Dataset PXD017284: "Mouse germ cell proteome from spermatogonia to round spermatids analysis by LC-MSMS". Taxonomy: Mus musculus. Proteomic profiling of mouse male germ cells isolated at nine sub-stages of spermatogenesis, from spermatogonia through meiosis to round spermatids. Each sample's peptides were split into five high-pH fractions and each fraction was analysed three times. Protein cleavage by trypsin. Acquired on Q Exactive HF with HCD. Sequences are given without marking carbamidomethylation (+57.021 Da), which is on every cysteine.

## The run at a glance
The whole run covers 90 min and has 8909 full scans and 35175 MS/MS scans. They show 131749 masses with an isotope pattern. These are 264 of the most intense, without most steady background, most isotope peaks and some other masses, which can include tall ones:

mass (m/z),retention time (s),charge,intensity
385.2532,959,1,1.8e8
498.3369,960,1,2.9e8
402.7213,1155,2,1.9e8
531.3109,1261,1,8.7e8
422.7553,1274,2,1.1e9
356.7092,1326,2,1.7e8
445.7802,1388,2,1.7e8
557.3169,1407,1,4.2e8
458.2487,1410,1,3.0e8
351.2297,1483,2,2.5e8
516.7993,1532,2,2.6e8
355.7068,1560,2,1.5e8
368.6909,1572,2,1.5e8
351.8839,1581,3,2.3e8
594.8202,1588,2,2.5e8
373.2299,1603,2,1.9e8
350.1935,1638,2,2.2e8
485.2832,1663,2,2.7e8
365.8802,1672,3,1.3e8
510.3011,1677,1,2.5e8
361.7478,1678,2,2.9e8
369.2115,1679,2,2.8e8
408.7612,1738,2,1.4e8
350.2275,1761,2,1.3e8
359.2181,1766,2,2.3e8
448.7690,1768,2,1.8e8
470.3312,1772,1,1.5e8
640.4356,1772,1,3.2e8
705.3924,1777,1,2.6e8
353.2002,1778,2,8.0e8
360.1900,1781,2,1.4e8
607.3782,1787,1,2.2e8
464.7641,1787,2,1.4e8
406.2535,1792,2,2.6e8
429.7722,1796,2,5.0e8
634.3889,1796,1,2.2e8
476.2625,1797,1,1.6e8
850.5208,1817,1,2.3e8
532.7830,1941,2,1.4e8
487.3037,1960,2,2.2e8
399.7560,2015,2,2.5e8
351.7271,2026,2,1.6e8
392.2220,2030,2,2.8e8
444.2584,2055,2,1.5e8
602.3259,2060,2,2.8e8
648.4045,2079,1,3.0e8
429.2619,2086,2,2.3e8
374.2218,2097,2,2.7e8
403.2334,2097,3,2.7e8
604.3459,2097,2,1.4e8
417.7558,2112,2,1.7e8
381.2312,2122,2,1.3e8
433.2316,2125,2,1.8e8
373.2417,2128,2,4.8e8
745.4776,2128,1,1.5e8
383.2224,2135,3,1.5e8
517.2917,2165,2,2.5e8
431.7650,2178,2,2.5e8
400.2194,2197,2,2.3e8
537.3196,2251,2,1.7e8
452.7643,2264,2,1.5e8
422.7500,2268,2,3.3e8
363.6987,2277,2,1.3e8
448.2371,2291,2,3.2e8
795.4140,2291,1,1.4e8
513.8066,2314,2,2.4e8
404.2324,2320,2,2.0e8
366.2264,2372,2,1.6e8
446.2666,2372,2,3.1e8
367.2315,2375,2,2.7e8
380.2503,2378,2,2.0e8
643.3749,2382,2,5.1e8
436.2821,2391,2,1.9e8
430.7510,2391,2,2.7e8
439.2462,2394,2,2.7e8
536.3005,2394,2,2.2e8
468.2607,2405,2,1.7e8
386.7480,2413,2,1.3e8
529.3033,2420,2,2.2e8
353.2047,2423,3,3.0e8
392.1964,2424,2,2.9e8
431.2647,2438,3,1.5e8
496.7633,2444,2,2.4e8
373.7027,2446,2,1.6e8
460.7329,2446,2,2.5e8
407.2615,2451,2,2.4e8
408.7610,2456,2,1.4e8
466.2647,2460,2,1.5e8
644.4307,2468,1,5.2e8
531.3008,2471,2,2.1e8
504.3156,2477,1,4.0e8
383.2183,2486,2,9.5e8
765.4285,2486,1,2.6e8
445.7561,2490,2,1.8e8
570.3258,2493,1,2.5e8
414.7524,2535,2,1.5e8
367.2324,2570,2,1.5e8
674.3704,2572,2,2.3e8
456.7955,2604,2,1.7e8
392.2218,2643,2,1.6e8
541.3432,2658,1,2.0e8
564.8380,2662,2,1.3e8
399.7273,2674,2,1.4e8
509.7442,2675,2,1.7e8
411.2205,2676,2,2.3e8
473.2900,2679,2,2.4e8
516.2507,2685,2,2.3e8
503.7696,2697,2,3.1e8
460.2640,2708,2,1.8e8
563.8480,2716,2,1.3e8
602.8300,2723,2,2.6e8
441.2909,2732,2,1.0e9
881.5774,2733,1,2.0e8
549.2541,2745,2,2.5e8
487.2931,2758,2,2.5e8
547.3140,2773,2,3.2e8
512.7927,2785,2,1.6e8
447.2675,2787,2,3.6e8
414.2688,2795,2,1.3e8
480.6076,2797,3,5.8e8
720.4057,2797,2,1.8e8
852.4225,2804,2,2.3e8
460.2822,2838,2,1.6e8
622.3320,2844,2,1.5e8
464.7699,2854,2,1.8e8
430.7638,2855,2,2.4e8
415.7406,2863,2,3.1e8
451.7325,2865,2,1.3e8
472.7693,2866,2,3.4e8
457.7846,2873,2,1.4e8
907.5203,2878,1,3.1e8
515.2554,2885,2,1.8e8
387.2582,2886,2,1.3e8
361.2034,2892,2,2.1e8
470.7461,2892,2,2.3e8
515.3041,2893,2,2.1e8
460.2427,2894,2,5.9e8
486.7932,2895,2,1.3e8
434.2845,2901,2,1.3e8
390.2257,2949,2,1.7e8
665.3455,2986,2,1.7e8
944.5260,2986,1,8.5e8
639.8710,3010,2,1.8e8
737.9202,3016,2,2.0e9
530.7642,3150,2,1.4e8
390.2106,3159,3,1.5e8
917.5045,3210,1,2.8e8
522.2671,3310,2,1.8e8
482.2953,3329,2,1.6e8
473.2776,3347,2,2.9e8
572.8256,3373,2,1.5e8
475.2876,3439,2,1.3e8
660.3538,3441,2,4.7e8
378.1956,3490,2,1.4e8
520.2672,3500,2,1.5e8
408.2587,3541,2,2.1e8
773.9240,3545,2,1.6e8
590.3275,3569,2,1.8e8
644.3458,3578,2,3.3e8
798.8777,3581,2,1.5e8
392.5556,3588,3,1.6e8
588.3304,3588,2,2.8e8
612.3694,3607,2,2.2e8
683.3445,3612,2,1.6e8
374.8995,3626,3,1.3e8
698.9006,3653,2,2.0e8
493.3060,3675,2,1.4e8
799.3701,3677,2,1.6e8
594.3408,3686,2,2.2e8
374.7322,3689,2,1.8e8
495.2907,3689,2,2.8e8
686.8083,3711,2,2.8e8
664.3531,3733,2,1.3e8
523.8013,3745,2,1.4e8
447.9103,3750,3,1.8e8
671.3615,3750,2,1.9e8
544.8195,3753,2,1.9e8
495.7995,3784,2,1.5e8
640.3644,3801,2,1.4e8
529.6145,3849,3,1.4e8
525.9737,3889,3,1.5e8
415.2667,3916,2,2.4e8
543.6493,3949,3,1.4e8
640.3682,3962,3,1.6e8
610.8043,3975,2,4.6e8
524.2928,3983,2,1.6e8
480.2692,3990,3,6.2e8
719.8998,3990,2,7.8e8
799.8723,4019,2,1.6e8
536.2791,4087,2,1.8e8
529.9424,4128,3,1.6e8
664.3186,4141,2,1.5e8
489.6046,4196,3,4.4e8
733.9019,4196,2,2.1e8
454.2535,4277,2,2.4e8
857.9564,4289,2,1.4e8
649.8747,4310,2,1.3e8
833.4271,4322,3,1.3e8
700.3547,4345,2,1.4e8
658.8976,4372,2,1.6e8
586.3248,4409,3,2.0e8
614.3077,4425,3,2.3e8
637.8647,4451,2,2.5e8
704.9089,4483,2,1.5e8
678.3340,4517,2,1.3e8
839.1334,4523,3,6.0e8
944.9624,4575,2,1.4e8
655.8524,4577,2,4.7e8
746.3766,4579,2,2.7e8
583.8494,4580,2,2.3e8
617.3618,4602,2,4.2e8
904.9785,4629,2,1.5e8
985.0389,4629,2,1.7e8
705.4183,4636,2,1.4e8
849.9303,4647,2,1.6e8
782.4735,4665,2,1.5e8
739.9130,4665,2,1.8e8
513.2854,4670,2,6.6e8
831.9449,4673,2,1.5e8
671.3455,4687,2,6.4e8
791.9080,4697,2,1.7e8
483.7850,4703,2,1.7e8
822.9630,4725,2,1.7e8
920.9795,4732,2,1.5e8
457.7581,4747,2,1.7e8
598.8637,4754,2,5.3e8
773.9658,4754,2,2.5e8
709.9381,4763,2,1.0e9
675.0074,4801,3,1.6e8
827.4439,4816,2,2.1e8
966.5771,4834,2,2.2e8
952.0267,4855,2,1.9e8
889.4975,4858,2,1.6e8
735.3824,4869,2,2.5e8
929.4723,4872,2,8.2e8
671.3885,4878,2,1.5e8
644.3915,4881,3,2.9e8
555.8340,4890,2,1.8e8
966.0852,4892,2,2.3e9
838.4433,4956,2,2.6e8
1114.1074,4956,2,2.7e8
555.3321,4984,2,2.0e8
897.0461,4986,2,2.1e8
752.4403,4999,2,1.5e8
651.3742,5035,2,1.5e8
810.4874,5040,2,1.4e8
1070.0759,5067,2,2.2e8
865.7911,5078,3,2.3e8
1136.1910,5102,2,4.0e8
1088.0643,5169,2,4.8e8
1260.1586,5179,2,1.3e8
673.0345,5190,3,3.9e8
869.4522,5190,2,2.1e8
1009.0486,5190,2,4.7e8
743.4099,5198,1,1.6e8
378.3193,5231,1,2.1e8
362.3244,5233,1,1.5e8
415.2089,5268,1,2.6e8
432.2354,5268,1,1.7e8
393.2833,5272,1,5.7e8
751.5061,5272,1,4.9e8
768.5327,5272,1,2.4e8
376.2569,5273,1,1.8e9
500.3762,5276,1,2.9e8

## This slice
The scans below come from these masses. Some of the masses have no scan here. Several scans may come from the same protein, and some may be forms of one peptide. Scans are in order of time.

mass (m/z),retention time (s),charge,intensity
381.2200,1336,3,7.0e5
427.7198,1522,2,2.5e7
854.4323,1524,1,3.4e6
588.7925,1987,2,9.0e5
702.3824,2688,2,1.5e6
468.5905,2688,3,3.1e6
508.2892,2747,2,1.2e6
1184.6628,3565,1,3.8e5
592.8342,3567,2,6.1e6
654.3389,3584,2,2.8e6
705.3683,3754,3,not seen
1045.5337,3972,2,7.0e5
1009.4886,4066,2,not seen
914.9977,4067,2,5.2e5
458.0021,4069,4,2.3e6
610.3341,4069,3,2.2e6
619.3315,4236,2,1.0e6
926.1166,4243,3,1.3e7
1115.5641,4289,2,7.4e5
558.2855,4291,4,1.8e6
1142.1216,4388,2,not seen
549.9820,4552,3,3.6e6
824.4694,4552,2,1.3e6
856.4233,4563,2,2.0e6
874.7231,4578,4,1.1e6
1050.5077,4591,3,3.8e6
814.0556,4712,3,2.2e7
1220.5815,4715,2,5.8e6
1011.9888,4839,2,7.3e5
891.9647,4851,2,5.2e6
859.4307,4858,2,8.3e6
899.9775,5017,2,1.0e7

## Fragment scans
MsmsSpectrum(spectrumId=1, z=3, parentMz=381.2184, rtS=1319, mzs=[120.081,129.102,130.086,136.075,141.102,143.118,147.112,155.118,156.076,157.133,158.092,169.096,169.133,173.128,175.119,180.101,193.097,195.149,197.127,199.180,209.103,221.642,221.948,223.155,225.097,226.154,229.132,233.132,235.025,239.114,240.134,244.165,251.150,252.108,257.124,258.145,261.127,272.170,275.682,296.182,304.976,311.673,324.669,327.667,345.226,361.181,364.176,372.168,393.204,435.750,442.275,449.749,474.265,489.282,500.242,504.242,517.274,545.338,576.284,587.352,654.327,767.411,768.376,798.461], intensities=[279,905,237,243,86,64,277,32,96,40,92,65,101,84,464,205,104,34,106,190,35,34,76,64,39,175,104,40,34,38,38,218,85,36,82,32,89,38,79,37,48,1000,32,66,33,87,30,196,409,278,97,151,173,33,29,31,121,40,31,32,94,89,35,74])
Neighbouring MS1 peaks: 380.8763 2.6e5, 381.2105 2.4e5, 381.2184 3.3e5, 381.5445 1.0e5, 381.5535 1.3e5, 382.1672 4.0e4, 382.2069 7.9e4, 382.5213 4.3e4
Assignments: 129.102: y1-H2O, 130.086: y1-NH3, 136.075: imm. Y, 147.112: y1, 226.154: y2-H2O, 244.165: y2, 296.182: b2-NH3, 311.673: b5²⁺, 393.204: b6²⁺, 449.749: b7²⁺, 768.376: b6-NH3
Peptide: RRPPDYIPK
Confidence: high, 99%
Source protein: Afadin (Afdn, Q9QZQ1)

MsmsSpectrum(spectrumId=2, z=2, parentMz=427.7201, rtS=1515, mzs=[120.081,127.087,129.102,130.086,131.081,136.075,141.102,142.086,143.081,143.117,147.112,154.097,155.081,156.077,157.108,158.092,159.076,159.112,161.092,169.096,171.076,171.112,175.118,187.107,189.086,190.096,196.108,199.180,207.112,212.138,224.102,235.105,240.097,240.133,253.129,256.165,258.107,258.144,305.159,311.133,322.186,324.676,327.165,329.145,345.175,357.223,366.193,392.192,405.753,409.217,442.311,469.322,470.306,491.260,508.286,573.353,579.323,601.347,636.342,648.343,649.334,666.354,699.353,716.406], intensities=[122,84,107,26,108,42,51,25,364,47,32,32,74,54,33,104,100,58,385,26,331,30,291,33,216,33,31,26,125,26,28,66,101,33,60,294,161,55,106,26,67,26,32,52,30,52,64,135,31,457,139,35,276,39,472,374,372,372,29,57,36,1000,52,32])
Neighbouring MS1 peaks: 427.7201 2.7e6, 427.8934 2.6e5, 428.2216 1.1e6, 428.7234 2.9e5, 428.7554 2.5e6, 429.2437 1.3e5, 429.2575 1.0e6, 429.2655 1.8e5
Assignments: 120.081: imm. F, 131.081: int. SA-CO, 143.117: int. AV-CO, 157.108: y1-H2O, 158.092: y1-NH3, 159.076: int. SA, 159.112: int. VS-CO, 161.092: a2, 169.096: int. VS-H2O, 171.076: b2-H2O, 171.112: int. AV, 175.118: y1, 187.107: int. VS, 189.086: b2, 207.112: int. SF-CO, 235.105: int. SF, 240.133: int. SAV-H2O, 258.107: b3-H2O, 258.144: int. SAV, 305.159: y2-NH3, 322.186: y2, 324.676: y6-H2O²⁺, 329.145: b4-H2O, 345.175: int. SAVS, 392.192: y3-NH3, 409.217: y3, 491.260: y4-NH3, 508.286: y4, 579.323: y5, 648.343: y6-H2O, 649.334: y6-NH3, 666.354: y6
Peptide: STSAVSFR
Confidence: high, 99%
Source protein: Vesicle-associated membrane protein-associated protein A (Vapa, Q9WV55)

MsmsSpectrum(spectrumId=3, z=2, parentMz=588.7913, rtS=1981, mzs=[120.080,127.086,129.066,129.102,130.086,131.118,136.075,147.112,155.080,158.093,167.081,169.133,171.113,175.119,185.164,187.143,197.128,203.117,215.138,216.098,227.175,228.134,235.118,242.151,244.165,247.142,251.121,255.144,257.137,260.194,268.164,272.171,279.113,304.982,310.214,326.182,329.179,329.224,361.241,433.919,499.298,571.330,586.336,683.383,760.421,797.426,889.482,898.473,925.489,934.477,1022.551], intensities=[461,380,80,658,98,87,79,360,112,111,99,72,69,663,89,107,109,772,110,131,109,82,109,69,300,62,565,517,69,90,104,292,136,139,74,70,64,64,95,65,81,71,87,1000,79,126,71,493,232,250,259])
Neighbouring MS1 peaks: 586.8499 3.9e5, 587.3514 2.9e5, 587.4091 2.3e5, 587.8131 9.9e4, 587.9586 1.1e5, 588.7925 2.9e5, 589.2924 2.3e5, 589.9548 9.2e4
Assignments: 120.080: imm. F, 158.093: y1-NH3, 175.119: y1, 216.098: int. TN, 228.134: int. VQ, 251.121: a2, 255.144: y2-NH3, 272.171: y2, 279.113: b2, 499.298: y4, 586.336: y5, 683.383: y6, 797.426: y7, 898.473: y8
Peptide: FMTNPSVQPR
Confidence: high, 99%
Source protein: Ubiquitin conjugation factor E4 B (Ube4b, Q9ES00)

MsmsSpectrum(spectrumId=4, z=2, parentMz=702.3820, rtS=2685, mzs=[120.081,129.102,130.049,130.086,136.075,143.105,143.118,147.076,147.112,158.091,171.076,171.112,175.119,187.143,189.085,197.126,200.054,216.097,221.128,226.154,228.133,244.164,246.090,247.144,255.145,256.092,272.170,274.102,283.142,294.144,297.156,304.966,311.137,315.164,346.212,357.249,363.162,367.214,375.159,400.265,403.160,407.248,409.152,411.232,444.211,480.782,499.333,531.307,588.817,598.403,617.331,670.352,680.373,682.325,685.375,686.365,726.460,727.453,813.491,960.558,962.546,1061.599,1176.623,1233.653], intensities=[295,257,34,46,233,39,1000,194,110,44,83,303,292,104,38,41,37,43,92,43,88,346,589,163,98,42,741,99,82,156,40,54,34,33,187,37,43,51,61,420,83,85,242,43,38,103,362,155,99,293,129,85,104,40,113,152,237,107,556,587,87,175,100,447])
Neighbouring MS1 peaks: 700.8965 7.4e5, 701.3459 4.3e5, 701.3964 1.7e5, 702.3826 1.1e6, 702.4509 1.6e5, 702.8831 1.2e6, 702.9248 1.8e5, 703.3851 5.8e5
Assignments: 120.081: imm. F, 143.118: a2, 158.091: y1-NH3, 171.112: b2, 175.119: y1, 216.097: int. SQ, 226.154: int. KP, 228.133: b3, 255.145: y2-NH3, 256.092: int. GN[Deamidated]T-H2O, 272.170: y2, 274.102: int. GN[Deamidated]T, 297.156: int. SQV-H2O, 315.164: int. SQV, 363.162: int. FSQ, 400.265: y3, 407.248: y7²⁺, 444.211: b5, 480.782: y8²⁺, 499.333: y4, 531.307: y9²⁺, 588.817: y10²⁺, 598.403: y5, 617.331: y11²⁺, 726.460: y6, 813.491: y7, 960.558: y8, 1061.599: y9, 1176.623: y10, 1233.653: y11
Peptide: GIGN[Deamidated]TFSQVVKPR
Confidence: high, 99%
Source protein: G-patch domain and KOW motifs-containing protein (Gpkow, Q56A08)

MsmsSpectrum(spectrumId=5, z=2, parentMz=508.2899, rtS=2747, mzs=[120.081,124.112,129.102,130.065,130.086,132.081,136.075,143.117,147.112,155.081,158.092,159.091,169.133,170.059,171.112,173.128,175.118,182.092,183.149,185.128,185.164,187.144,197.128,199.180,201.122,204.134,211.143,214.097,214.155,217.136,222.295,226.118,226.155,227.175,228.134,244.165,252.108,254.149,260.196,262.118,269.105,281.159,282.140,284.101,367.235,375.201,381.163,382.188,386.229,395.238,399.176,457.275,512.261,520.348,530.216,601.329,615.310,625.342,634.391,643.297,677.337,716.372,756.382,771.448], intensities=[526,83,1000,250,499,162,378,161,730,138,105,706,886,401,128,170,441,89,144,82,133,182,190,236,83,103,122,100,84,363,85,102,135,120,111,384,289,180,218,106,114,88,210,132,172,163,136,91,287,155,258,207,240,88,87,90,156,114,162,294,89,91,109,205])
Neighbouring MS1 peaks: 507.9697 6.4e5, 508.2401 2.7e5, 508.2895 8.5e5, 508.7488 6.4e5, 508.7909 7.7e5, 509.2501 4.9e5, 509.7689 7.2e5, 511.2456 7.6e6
Assignments: 120.081: imm. F, 129.102: y1-H2O, 130.086: y1-NH3, 147.112: y1, 217.136: a2, 260.196: y2, 375.201: int. NFI, 382.188: b3, 386.229: y6²⁺, 399.176: int. HNF, 512.261: int. HNFI, 520.348: y4, 530.216: int. MHNF, 634.391: y5, 643.297: b5, 756.382: b6, 771.448: y6
Peptide: LMHNFILK
Confidence: high, 99%
Source protein: Dynein light chain roadblock-type 1 (Dynlrb1, P62627)

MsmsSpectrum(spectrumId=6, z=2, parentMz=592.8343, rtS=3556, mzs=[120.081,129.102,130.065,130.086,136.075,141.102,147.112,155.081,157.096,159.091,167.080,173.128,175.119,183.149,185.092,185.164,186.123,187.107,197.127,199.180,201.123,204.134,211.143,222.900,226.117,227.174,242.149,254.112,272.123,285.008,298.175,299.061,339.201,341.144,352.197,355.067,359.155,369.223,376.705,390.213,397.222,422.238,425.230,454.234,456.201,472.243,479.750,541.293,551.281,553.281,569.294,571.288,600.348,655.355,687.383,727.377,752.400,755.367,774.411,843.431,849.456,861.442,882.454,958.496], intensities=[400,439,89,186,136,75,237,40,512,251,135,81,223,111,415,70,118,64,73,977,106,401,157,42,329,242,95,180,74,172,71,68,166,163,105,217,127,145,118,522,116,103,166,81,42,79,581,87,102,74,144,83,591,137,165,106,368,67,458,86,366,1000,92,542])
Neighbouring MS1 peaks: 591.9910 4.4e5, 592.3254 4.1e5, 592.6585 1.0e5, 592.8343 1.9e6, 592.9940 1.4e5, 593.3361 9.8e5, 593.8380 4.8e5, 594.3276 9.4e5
Assignments: 129.102: y1-H2O, 130.086: y1-NH3, 147.112: y1, 157.096: int. PS-CO, 159.091: imm. W, 167.080: int. PS-H2O, 183.149: int. LP-CO, 185.092: int. PS, 186.123: y2-H2O, 187.107: y2-NH3, 199.180: a2, 204.134: y2, 211.143: int. LP, 227.174: b2, 254.112: int. PSS-H2O, 272.123: int. PSS, 298.175: int. LPS, 359.155: int. PSSS, 390.213: y3, 397.222: int. PLW, 479.750: y9²⁺, 569.294: int. PSSSPL, 600.348: y5, 687.383: y6, 774.411: y7, 843.431: y8-H2O, 861.442: y8, 958.496: y9
Peptide: LLPSSSPLWGK
Confidence: high, 99%
Source protein: NOC2 like nucleolar associated transcriptional repressor (Noc2l, J3QK52)
Probably co-isolated: LQPQITMIPPSAQPPR [z=3] - 175.119: y1, 242.149: b2, 339.201: b3, 369.223: y3, 752.400: y7, 849.456: y8

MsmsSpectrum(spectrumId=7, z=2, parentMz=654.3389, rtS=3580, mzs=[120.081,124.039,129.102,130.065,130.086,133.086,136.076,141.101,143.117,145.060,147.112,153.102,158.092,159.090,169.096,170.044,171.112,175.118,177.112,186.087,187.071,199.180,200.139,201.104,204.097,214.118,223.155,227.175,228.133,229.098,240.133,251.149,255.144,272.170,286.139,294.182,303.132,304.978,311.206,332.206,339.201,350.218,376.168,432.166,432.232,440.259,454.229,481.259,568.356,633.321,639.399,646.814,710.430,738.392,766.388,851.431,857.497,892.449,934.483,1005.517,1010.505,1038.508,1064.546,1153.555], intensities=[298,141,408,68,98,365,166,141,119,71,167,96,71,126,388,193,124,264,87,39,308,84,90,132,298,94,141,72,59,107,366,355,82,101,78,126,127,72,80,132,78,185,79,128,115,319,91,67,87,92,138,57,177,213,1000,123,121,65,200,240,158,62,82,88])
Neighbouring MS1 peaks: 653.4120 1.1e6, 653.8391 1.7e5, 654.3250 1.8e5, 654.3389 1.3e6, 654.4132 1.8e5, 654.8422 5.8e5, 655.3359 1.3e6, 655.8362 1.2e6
Assignments: 186.087: y2-H2O, 187.071: y2-NH3, 204.097: y2, 223.155: a2, 240.133: int. PAA, 251.149: b2, 286.139: y3-NH3, 332.206: b3-H2O, 339.201: int. PAAV, 350.218: b3, 481.259: b4, 738.392: a7, 766.388: b7, 934.483: b9, 1005.517: b10
Peptide: HLVMGDIPAAVNA
Confidence: high, 99%
Source protein: Nuclear autoantigenic sperm protein (Nasp, Q99MD9)

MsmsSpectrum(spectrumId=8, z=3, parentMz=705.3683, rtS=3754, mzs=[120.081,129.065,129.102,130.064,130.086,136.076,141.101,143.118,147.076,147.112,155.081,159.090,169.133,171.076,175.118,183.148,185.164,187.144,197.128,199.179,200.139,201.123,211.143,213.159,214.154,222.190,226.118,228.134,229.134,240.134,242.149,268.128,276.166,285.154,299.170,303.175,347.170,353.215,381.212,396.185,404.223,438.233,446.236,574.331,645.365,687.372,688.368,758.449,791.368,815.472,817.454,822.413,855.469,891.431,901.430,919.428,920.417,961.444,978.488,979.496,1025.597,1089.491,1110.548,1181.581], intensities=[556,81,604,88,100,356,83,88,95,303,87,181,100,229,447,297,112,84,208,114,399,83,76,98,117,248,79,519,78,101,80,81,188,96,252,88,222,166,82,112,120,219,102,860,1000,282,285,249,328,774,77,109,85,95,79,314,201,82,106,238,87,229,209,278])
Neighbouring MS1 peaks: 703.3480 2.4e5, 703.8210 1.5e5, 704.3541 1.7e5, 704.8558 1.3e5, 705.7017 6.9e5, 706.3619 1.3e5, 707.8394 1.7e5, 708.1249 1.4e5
Assignments: nothing assigned
Peptide: none found

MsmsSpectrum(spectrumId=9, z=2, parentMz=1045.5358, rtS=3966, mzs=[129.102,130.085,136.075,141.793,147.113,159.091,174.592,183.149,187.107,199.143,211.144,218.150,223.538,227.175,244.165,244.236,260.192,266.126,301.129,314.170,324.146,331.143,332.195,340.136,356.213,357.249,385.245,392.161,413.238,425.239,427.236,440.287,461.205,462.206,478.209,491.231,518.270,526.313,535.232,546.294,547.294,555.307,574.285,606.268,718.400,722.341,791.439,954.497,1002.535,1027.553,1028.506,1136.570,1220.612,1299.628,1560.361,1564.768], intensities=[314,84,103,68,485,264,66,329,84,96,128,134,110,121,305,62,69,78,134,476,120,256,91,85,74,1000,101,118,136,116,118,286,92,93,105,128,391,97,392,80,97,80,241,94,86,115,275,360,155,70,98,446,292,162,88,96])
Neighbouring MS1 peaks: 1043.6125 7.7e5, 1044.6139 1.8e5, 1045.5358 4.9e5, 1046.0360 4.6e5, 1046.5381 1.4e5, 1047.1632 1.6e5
Assignments: 129.102: y1-H2O, 130.085: y1-NH3, 136.075: imm. Y, 147.113: y1, 159.091: imm. W, 199.143: b2, 218.150: y2, 266.126: int. GAH, 314.170: b3, 332.195: y3, 385.245: a4, 413.238: b4, 518.270: y4, 791.439: b8, 954.497: b9, 1136.570: y10, 1299.628: y11
Peptide: VVDVIGAHYPGTYTVWNAK
Confidence: high, 99%
Source protein: Galactocerebrosidase (Galc, P54818)

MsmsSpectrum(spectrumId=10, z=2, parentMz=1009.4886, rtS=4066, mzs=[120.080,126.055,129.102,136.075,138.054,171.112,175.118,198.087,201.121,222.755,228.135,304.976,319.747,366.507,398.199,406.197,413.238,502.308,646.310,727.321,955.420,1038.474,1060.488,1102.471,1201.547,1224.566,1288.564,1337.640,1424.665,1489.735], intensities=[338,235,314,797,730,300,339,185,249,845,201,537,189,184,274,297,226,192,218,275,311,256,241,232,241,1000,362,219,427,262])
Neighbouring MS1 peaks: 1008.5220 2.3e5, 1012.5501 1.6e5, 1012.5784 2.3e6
Assignments: 136.075: imm. Y, 171.112: b2, 175.118: y1, 228.135: b3, 398.199: b5-H2O, 727.321: y6, 955.420: y8, 1038.474: y9-CH4SO, 1102.471: y9, 1201.547: y10, 1224.566: y11-CH4SO, 1288.564: y11
Peptide: LGGTSLSLSVM[Oxidation]EVNSGMYR with an M+1 precursor
Confidence: fairly high, 90%
Source protein: Heat shock 70 kDa protein 14 (Hspa14, Q99M31)

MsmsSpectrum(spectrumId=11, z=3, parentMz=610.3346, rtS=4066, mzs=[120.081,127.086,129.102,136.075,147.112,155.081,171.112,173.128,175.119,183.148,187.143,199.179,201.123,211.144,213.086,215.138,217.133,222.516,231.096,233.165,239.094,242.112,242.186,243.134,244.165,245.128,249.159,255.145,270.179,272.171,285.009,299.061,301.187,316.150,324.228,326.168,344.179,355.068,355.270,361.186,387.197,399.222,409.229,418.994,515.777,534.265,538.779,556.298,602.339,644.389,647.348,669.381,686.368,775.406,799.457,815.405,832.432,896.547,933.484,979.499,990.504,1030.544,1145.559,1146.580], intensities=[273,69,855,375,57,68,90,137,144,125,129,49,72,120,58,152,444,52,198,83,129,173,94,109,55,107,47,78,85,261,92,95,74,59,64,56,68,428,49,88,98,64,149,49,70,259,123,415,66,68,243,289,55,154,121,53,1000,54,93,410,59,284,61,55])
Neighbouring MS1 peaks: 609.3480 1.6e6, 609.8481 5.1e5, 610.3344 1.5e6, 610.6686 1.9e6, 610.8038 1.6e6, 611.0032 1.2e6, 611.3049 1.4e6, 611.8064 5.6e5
Assignments: 120.081: imm. F, 136.075: imm. Y, 175.119: y1, 242.186: b2, 255.145: y2-NH3, 272.171: y2, 316.150: int. TVD, 326.168: int. LET-H2O, 344.179: int. LET, 355.270: b3, 409.229: y3, 515.777: y8²⁺, 556.298: y4, 669.381: y5, 799.457: b7, 933.484: y7, 1030.544: y8
Peptide: IKLETVDPTYIFHPR
Confidence: high, 99%
Source protein: Ubiquitin conjugation factor E4 B (Ube4b, Q9ES00)

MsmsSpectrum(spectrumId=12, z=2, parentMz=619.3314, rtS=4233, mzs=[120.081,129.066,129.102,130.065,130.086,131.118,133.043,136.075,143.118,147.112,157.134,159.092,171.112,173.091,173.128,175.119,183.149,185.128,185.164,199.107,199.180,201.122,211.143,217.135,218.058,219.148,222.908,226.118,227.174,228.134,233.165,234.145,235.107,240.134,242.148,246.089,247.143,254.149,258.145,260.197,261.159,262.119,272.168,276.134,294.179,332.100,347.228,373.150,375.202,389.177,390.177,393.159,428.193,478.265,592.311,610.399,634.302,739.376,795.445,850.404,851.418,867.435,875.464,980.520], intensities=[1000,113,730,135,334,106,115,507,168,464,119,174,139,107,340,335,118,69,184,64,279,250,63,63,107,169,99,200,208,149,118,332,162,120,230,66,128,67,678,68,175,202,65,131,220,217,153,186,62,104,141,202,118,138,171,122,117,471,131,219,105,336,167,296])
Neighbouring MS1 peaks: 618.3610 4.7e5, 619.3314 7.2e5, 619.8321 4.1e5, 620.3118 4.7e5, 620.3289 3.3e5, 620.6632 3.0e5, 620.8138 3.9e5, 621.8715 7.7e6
Assignments: 120.081: imm. F, 129.102: y1-H2O, 130.086: y1-NH3, 147.112: y1, 234.145: y2, 240.134: b3-H2O, 258.145: b3, 347.228: y3, 390.177: int. QFN, 393.159: int. FNM, 478.265: y4, 592.311: y5, 739.376: y6, 850.404: y7-NH3, 867.435: y7, 980.520: y8
Peptide: SGILQFNMISK
Confidence: high, 99%
Source protein: Junctional adhesion molecule B (Jam2, Q9JI59)

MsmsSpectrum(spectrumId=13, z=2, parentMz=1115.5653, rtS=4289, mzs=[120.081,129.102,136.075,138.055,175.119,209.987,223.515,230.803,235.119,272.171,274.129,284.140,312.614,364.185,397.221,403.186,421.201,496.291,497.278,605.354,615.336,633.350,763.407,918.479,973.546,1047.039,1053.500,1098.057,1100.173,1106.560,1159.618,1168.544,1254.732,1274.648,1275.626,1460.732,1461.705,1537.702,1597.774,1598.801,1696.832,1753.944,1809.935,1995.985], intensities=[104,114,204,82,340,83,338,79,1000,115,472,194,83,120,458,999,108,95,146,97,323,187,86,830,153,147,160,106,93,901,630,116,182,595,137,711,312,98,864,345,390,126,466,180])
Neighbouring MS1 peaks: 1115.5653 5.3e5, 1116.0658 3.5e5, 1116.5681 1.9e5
Assignments: 136.075: imm. Y, 175.119: y1, 235.119: b2, 284.140: int. PW, 397.221: int. PWI, 403.186: b3-H2O, 421.201: b3, 496.291: int. PWIV, 605.354: a5, 615.336: b5-H2O, 633.350: b5, 918.479: y7, 1047.039: y16²⁺, 1053.500: b8-H2O, 1106.560: parent-H2O²⁺, 1159.618: y9, 1274.648: y10, 1460.732: y11, 1597.774: y12, 1809.935: y14
Peptide: HPWIVHWDQLPQYQLNR
Confidence: high, 99%
Source protein: Ribosomal protein S6 kinase alpha-3 (Rps6ka3, P18654)

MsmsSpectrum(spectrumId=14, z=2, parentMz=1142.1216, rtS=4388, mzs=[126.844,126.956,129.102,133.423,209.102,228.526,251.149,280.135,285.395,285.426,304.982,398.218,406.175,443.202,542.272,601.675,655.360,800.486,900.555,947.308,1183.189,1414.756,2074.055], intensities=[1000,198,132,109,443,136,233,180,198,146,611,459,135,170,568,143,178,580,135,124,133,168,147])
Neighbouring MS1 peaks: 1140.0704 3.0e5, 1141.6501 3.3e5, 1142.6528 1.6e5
Assignments: 129.102: y1-H2O, 209.102: b2, 280.135: b3, 443.202: b4, 542.272: b5, 655.360: b6, 800.486: y8
Peptide: HAAYVLLTGPASSDVPGLVSVTK with an M+1 precursor
Confidence: fairly high, 90%
Source protein: Protein FAM234A (Fam234a, Q8C0Z1)

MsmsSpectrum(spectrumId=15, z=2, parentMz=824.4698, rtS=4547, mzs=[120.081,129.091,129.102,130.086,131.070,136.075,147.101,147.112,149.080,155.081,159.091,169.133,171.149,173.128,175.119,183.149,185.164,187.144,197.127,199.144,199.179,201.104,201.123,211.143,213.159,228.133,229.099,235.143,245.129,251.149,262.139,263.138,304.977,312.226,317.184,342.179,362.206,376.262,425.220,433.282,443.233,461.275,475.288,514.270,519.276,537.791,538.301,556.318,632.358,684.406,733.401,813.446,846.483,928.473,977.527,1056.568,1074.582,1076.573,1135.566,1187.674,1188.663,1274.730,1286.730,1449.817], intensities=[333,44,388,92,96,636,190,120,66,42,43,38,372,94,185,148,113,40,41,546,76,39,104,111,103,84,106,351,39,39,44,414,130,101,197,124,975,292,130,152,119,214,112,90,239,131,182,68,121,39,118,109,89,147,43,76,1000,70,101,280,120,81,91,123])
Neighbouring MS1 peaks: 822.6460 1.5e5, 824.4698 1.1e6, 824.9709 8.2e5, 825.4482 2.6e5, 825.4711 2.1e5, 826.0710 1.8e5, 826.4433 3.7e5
Assignments: 129.102: y1-H2O, 130.086: y1-NH3, 136.075: imm. Y, 147.112: y1, 171.149: a2, 183.149: int. LP-CO, 185.164: int. VL-CO, 199.144: b2, 201.104: int. PM-CO, 211.143: int. LP, 213.159: int. VL, 229.099: int. PM, 235.143: int. VY-CO, 245.129: int. ML, 262.139: y2, 263.138: int. VY, 362.206: b3, 433.282: a4, 443.233: int. PMLT, 461.275: b4, 475.288: int. VYVL, 519.276: y4, 537.791: y9²⁺, 556.318: int. PMLTI, 632.358: y5, 684.406: int. PMLTIK, 733.401: y6, 846.483: y7, 977.527: y8, 1056.568: y9-H2O, 1074.582: y9, 1187.674: y10, 1286.730: y11, 1449.817: y12
Peptide: VVYVLPMLTIKEDK
Confidence: high, 99%
Source protein: Leucine--tRNA ligase, cytoplasmic (Lars1, Q8BMJ2)

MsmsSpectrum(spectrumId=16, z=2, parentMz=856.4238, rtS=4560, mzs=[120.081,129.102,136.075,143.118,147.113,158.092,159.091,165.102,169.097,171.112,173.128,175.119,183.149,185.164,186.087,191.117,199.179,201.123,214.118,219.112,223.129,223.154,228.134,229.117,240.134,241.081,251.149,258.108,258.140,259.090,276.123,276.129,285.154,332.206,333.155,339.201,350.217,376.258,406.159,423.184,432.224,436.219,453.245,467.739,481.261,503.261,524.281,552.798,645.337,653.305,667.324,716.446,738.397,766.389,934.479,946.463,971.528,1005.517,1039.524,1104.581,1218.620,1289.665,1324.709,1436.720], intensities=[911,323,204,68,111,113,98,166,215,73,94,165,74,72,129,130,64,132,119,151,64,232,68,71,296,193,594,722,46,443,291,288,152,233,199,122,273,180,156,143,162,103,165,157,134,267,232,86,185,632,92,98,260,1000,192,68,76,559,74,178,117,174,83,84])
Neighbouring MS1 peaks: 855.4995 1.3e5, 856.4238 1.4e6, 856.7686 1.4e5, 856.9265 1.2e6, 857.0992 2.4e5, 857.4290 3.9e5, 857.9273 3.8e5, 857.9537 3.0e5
Compared with scan 7, the neutral mass is about 404.17 Da heavier. Recurring here: scan 7's b2, b3, b4, b7, b9 and b10.
Assignments: 120.081: imm. F, 143.118: int. AV-CO, 158.092: int. NA-CO, 169.097: int. PA, 171.112: int. AV, 186.087: int. NA, 191.117: int. AF-CO, 201.123: int. DI-CO, 214.118: int. VN, 219.112: int. AF, 223.154: a2, 229.117: int. DI, 240.134: int. PAA, 251.149: b2, 258.108: y2-H2O, 259.090: y2-NH3, 276.123: y2, 285.154: int. AVN, 332.206: b3-H2O, 333.155: int. NAF, 339.201: int. PAAV, 350.217: b3, 406.159: y3-NH3, 423.184: y3, 432.224: b8²⁺, 453.245: int. PAAVN, 467.739: b9²⁺, 481.261: b4, 503.261: b10²⁺, 524.281: int. PAAVNA, 552.798: b11²⁺, 645.337: b13²⁺, 653.305: b6, 738.397: a7, 766.389: b7, 934.479: b9, 946.463: y9, 1005.517: b10, 1104.581: b11, 1218.620: b12, 1289.665: b13, 1436.720: b14
Peptide: HLVMGDIPAAVNAFQE
Confidence: high, 99%
Source protein: Nuclear autoantigenic sperm protein (Nasp, Q99MD9)

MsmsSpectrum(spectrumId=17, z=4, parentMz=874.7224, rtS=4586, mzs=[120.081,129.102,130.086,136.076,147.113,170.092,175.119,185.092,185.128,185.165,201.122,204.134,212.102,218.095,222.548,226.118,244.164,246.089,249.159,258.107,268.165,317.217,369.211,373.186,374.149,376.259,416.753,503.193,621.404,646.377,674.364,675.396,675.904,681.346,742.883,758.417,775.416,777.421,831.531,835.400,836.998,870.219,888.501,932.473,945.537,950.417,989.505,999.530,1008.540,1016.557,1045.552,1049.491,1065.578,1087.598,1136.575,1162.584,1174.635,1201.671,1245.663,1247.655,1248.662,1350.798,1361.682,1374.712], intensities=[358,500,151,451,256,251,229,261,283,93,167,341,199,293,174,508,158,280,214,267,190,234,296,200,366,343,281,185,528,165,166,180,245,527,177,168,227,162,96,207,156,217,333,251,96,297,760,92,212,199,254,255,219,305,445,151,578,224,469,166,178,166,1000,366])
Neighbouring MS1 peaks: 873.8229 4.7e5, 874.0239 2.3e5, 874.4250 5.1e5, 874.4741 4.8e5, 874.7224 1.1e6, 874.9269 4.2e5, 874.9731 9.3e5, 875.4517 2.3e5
Assignments: 129.102: y1-H2O, 130.086: y1-NH3, 136.076: imm. Y, 147.113: y1, 249.159: a2, 373.186: b3-H2O, 742.883: y14-H2O²⁺, 835.400: y8, 950.417: y9, 1049.491: y10, 1162.584: y11
Peptide: YLNEIKPPIIHYDLKPGNILLVDGTACGEIK with an M+2 precursor
Confidence: low, 60%
Other candidates: something else - low, 40%
Source protein: Serine/threonine-protein kinase tousled-like 1 (Tlk1, Q8C0V0), if the peptide is right

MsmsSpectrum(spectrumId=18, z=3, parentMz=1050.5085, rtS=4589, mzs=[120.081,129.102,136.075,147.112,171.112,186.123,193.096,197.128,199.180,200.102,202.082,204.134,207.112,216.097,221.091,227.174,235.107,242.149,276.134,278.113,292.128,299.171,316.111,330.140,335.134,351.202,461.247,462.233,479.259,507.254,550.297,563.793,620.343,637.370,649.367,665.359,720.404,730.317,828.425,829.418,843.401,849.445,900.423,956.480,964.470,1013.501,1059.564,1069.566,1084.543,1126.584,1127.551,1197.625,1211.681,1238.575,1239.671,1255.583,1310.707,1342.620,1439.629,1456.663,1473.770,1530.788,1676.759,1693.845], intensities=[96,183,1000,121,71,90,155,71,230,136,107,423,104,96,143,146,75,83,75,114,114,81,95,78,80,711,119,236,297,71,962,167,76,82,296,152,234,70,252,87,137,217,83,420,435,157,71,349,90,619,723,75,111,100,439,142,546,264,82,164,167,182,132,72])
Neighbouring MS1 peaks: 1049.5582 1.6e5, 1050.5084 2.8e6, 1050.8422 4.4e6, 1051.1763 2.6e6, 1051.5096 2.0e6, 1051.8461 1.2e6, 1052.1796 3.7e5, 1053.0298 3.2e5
Assignments: 120.081: imm. F, 129.102: y1-H2O, 136.075: imm. Y, 147.112: y1, 171.112: int. LG, 186.123: y2-H2O, 193.096: int. YG-CO, 199.180: a2, 200.102: int. AQ, 202.082: int. NS, 204.134: y2, 207.112: int. AY-CO, 216.097: int. SQ, 221.091: int. YG, 227.174: b2, 235.107: int. AY, 242.149: int. QL, 276.134: int. QF, 278.113: int. YN, 292.128: int. YQ, 299.171: int. QLG, 316.111: int. DEA, 330.140: int. NSQ, 335.134: int. GYN, 351.202: y3, 461.247: y4-H2O, 462.233: y4-NH3, 479.259: y4, 550.297: y5, 563.793: b10²⁺, 620.343: b11²⁺, 649.367: y6, 665.359: b6, 720.404: y7, 828.425: b7, 849.445: y8, 956.480: b8, 964.470: y9, 1069.566: b9, 1126.584: b10, 1211.681: a11, 1238.575: y11-NH3, 1239.671: b11, 1255.583: y11, 1310.707: b12, 1342.620: y12, 1439.629: y13-NH3, 1456.663: y13, 1473.770: b13, 1530.788: b14, 1676.759: y15, 1693.845: b15
Peptide: LLAETHYQLGLAYGYNSQYDEAVAQFGK
Confidence: high, 99%
Source protein: Nuclear autoantigenic sperm protein (Nasp, Q99MD9)

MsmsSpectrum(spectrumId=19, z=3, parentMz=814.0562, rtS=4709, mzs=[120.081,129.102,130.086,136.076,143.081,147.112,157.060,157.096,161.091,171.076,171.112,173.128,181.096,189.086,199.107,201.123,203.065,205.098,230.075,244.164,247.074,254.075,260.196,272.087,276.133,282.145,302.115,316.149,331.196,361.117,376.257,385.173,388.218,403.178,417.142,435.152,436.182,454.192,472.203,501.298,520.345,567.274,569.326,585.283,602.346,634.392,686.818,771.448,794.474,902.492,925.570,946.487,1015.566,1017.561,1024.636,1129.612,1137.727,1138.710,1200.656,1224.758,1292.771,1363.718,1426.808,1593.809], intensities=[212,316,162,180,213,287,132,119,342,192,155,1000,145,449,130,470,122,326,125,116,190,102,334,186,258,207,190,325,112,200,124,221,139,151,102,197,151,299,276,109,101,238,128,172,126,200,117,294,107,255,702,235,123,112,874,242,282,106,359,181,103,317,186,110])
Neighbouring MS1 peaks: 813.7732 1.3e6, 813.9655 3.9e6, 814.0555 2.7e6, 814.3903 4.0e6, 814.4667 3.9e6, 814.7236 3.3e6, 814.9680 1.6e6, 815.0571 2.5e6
Relative to scan 5, this peptide measures about 1424.58 Da heavier. The peaks in common include scan 5's y1, y2, y4, y5 and y6.
Assignments: 120.081: imm. F, 129.102: y1-H2O, 130.086: y1-NH3, 136.076: imm. Y, 147.112: y1, 161.091: a2, 171.076: b2-H2O, 189.086: b2, 260.196: y2, 302.115: b3-H2O, 361.117: int. MDN, 417.142: b4-H2O, 435.152: b4, 520.345: y4, 634.392: y5, 771.448: y6, 902.492: y7, 946.487: y16²⁺, 1015.566: y8, 1129.612: y9, 1200.656: y10, 1363.718: y11
Peptide: STMDNPTTTQYANLMHNFILK
Confidence: high, 99%
Source protein: Dynein light chain roadblock-type 1 (Dynlrb1, P62627)
Probably co-isolated: SIDSSIVLPLTLGSPK [z=2] - 201.123: b2, 244.164: y2, 316.149: b3, 331.196: y3, 388.218: y4, 403.178: b4, 501.298: y5, 602.346: y6, 925.570: y9, 1024.636: y10, 1137.727: y11, 1224.758: y12, 1426.808: y14

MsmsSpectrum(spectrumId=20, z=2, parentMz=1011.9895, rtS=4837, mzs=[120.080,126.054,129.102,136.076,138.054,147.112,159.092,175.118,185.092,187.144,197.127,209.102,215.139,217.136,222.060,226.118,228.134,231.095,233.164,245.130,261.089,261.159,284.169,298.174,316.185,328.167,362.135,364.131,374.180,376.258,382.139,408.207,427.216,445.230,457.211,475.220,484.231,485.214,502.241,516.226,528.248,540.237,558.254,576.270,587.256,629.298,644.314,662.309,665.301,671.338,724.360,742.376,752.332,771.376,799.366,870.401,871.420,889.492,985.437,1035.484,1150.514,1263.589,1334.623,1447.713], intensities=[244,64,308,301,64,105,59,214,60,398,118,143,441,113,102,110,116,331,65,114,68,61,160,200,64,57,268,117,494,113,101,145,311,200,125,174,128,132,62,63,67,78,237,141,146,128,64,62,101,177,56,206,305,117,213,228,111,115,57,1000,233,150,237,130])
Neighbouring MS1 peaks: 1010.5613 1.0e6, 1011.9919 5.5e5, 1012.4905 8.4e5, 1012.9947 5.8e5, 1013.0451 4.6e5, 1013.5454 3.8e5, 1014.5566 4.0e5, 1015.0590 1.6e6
Assignments: 120.080: imm. F, 136.076: imm. Y, 185.092: int. PS, 187.144: a2, 197.127: b2-H2O, 209.102: int. HA, 215.139: b2, 217.136: int. ML-CO, 231.095: int. TE, 245.130: int. ML, 261.089: int. EM, 298.174: b3-H2O, 316.185: b3, 362.135: int. TEM, 374.180: y3, 427.216: b4-H2O, 445.230: b4, 475.220: int. LTEM, 484.231: y4-H2O, 485.214: y4-NH3, 502.241: y4, 558.254: b5-H2O, 576.270: b5, 662.309: int. PSVSYQ, 665.301: y5, 671.338: b6-H2O, 724.360: y13²⁺, 742.376: b7-H2O, 752.332: y6, 1035.484: y9, 1150.514: y10, 1263.589: y11, 1334.623: y12, 1447.713: y13
Peptide: TLTEMLALDPSVSYQHAF
Confidence: high, 99%
Source protein: NOC2 like nucleolar associated transcriptional repressor (Noc2l, J3QK52)

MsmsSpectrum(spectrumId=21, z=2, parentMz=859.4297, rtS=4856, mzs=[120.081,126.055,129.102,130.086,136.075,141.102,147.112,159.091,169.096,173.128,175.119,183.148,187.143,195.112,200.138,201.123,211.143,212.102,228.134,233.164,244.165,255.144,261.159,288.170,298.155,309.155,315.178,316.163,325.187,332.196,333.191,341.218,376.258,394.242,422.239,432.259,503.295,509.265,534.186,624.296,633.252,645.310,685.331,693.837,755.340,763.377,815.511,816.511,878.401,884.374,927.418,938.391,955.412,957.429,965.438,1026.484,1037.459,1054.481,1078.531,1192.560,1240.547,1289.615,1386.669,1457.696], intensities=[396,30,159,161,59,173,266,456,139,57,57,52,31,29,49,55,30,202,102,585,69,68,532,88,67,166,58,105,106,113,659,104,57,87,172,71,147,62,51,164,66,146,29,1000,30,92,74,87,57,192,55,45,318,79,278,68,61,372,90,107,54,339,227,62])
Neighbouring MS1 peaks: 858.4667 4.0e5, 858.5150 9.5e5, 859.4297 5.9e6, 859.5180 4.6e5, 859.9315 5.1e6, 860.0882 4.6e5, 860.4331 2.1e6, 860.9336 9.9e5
Assignments: 120.081: imm. F, 129.102: y1-H2O, 130.086: y1-NH3, 141.102: int. AP-CO, 147.112: y1, 159.091: imm. W, 169.096: int. AP, 173.128: int. IS-CO, 195.112: int. PP, 200.138: int. NI-CO, 201.123: int. IS, 212.102: int. PN, 228.134: int. NI, 233.164: a2, 261.159: b2, 309.155: int. PPN, 315.178: y2-H2O, 316.163: y2-NH3, 325.187: int. PNI, 332.196: b3, 333.191: y2, 422.239: int. PPNI, 432.259: y3, 503.295: y4, 624.296: int. PPNISD, 645.310: y11²⁺, 685.331: y12-NH3²⁺, 693.837: y12²⁺, 763.377: y6, 878.401: y7, 965.438: y8, 1192.560: y10, 1289.615: y11, 1386.669: y12, 1457.696: y13
Peptide: IFAPPNISDMEAVWK
Confidence: high, 99%
Source protein: Vesicle-associated membrane protein-associated protein A (Vapa, Q9WV55)

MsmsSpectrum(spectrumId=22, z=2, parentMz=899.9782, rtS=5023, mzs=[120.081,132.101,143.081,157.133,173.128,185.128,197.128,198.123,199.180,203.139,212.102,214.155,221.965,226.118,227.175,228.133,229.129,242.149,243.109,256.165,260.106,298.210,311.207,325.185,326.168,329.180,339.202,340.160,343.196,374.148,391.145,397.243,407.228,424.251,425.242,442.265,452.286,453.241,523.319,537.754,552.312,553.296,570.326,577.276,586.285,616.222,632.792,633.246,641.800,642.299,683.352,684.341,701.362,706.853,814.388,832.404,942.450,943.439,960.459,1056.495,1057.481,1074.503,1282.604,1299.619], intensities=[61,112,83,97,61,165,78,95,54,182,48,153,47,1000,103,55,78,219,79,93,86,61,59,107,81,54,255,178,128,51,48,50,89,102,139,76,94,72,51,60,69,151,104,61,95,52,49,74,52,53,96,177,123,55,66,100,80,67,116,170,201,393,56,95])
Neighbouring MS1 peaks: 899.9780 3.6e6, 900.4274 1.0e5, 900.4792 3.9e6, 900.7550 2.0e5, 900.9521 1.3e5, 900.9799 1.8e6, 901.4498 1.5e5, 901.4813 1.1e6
Assignments: 132.101: y1, 143.081: int. AA, 185.128: y2-H2O, 198.123: int. PQ-CO, 199.180: int. IL-CO, 203.139: y2, 212.102: int. NP, 214.155: a2, 226.118: int. PQ, 227.175: int. IL, 228.133: int. VQ, 242.149: b2, 243.109: int. QN, 256.165: y3-H2O, 260.106: int. QM, 298.210: int. ILA, 325.185: b3-H2O, 326.168: b3-NH3, 329.180: int. TVQ, 339.202: int. PQI, 340.160: int. QNP, 343.196: b3, 374.148: int. MQN, 391.145: int. QMM, 424.251: b4-H2O, 425.242: b4-NH3, 442.265: b4, 452.286: int. PQIL, 453.241: int. NPQI, 523.319: int. PQILA, 552.312: b5-H2O, 553.296: b5-NH3, 570.326: b5, 683.352: b6-H2O, 684.341: b6-NH3, 701.362: b6, 814.388: b7-H2O, 832.404: b7, 942.450: b8-H2O, 943.439: b8-NH3, 960.459: b8, 1056.495: b9-H2O, 1057.481: b9-NH3, 1074.503: b9, 1299.619: b11
Peptide: QLTVQMMQNPQILAAL
Confidence: high, 99%
Source protein: Nucleosome assembly protein 1-like 1 (Nap1l1, P28656)

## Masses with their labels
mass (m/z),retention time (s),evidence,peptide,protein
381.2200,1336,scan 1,RRPPDYIPK,Afdn
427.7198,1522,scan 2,STSAVSFR,Vapa
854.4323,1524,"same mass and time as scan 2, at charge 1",STSAVSFR,Vapa
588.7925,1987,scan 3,FMTNPSVQPR,Ube4b
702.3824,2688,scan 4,GIGN[Deamidated]TFSQVVKPR,Gpkow
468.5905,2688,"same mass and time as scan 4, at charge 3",GIGN[Deamidated]TFSQVVKPR,Gpkow
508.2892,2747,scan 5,LMHNFILK,Dynlrb1
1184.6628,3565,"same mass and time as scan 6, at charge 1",LLPSSSPLWGK,Noc2l
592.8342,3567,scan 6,LLPSSSPLWGK,Noc2l
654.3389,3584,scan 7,HLVMGDIPAAVNA,Nasp
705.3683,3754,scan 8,unknown,-
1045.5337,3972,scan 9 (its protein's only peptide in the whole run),VVDVIGAHYPGTYTVWNAK,Galc (rests on one peptide)
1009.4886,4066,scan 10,LGGTSLSLSVM[Oxidation]EVNSGMYR with an M+1 precursor,Hspa14
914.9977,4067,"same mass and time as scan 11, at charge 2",IKLETVDPTYIFHPR,Ube4b
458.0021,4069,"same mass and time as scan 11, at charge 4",IKLETVDPTYIFHPR,Ube4b
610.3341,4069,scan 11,IKLETVDPTYIFHPR,Ube4b
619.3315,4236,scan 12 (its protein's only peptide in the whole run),SGILQFNMISK,Jam2 (rests on one peptide)
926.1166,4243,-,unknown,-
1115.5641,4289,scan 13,HPWIVHWDQLPQYQLNR,Rps6ka3
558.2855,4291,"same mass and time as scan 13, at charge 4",HPWIVHWDQLPQYQLNR,Rps6ka3
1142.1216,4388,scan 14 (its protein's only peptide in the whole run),HAAYVLLTGPASSDVPGLVSVTK with an M+1 precursor,Fam234a (rests on one peptide)
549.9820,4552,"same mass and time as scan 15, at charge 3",VVYVLPMLTIKEDK,Lars1
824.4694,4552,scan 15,VVYVLPMLTIKEDK,Lars1
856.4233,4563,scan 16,HLVMGDIPAAVNAFQE,Nasp
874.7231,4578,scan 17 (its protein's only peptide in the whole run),YLNEIKPPIIHYDLKPGNILLVDGTACGEIK with an M+2 precursor (uncertain),"Tlk1, if the peptide is right (rests on one peptide)"
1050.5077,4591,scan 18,LLAETHYQLGLAYGYNSQYDEAVAQFGK,Nasp
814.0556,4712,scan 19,STMDNPTTTQYANLMHNFILK,Dynlrb1
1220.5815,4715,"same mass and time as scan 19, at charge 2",STMDNPTTTQYANLMHNFILK,Dynlrb1
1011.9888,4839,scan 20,TLTEMLALDPSVSYQHAF,Noc2l
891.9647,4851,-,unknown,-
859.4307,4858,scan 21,IFAPPNISDMEAVWK,Vapa
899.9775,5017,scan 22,QLTVQMMQNPQILAAL,Nap1l1

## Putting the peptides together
- Scans 2 and 21: 2 peptides of Vesicle-associated membrane protein-associated protein A (Vapa, Q9WV55). These scans cover residues 100-114 and 214-221 of its 249 residues.
- Scans 3 and 11: 2 peptides of Ubiquitin conjugation factor E4 B (Ube4b, Q9ES00). These scans cover residues 572-586 and 810-819 of its 1173 residues.
- Scans 5 and 19: 2 peptides of Dynein light chain roadblock-type 1 (Dynlrb1, P62627). These scans cover residues 32-52 of its 96 residues.
- Scans 6 and 20: 2 peptides of NOC2 like nucleolar associated transcriptional repressor (Noc2l, J3QK52). These scans cover residues 239-249 and 365-382 of its 750 residues.
- Scans 7, 16 and 18: 3 peptides of Nuclear autoantigenic sperm protein (Nasp, Q99MD9). These scans cover residues 53-68 and 568-595 of its 773 residues.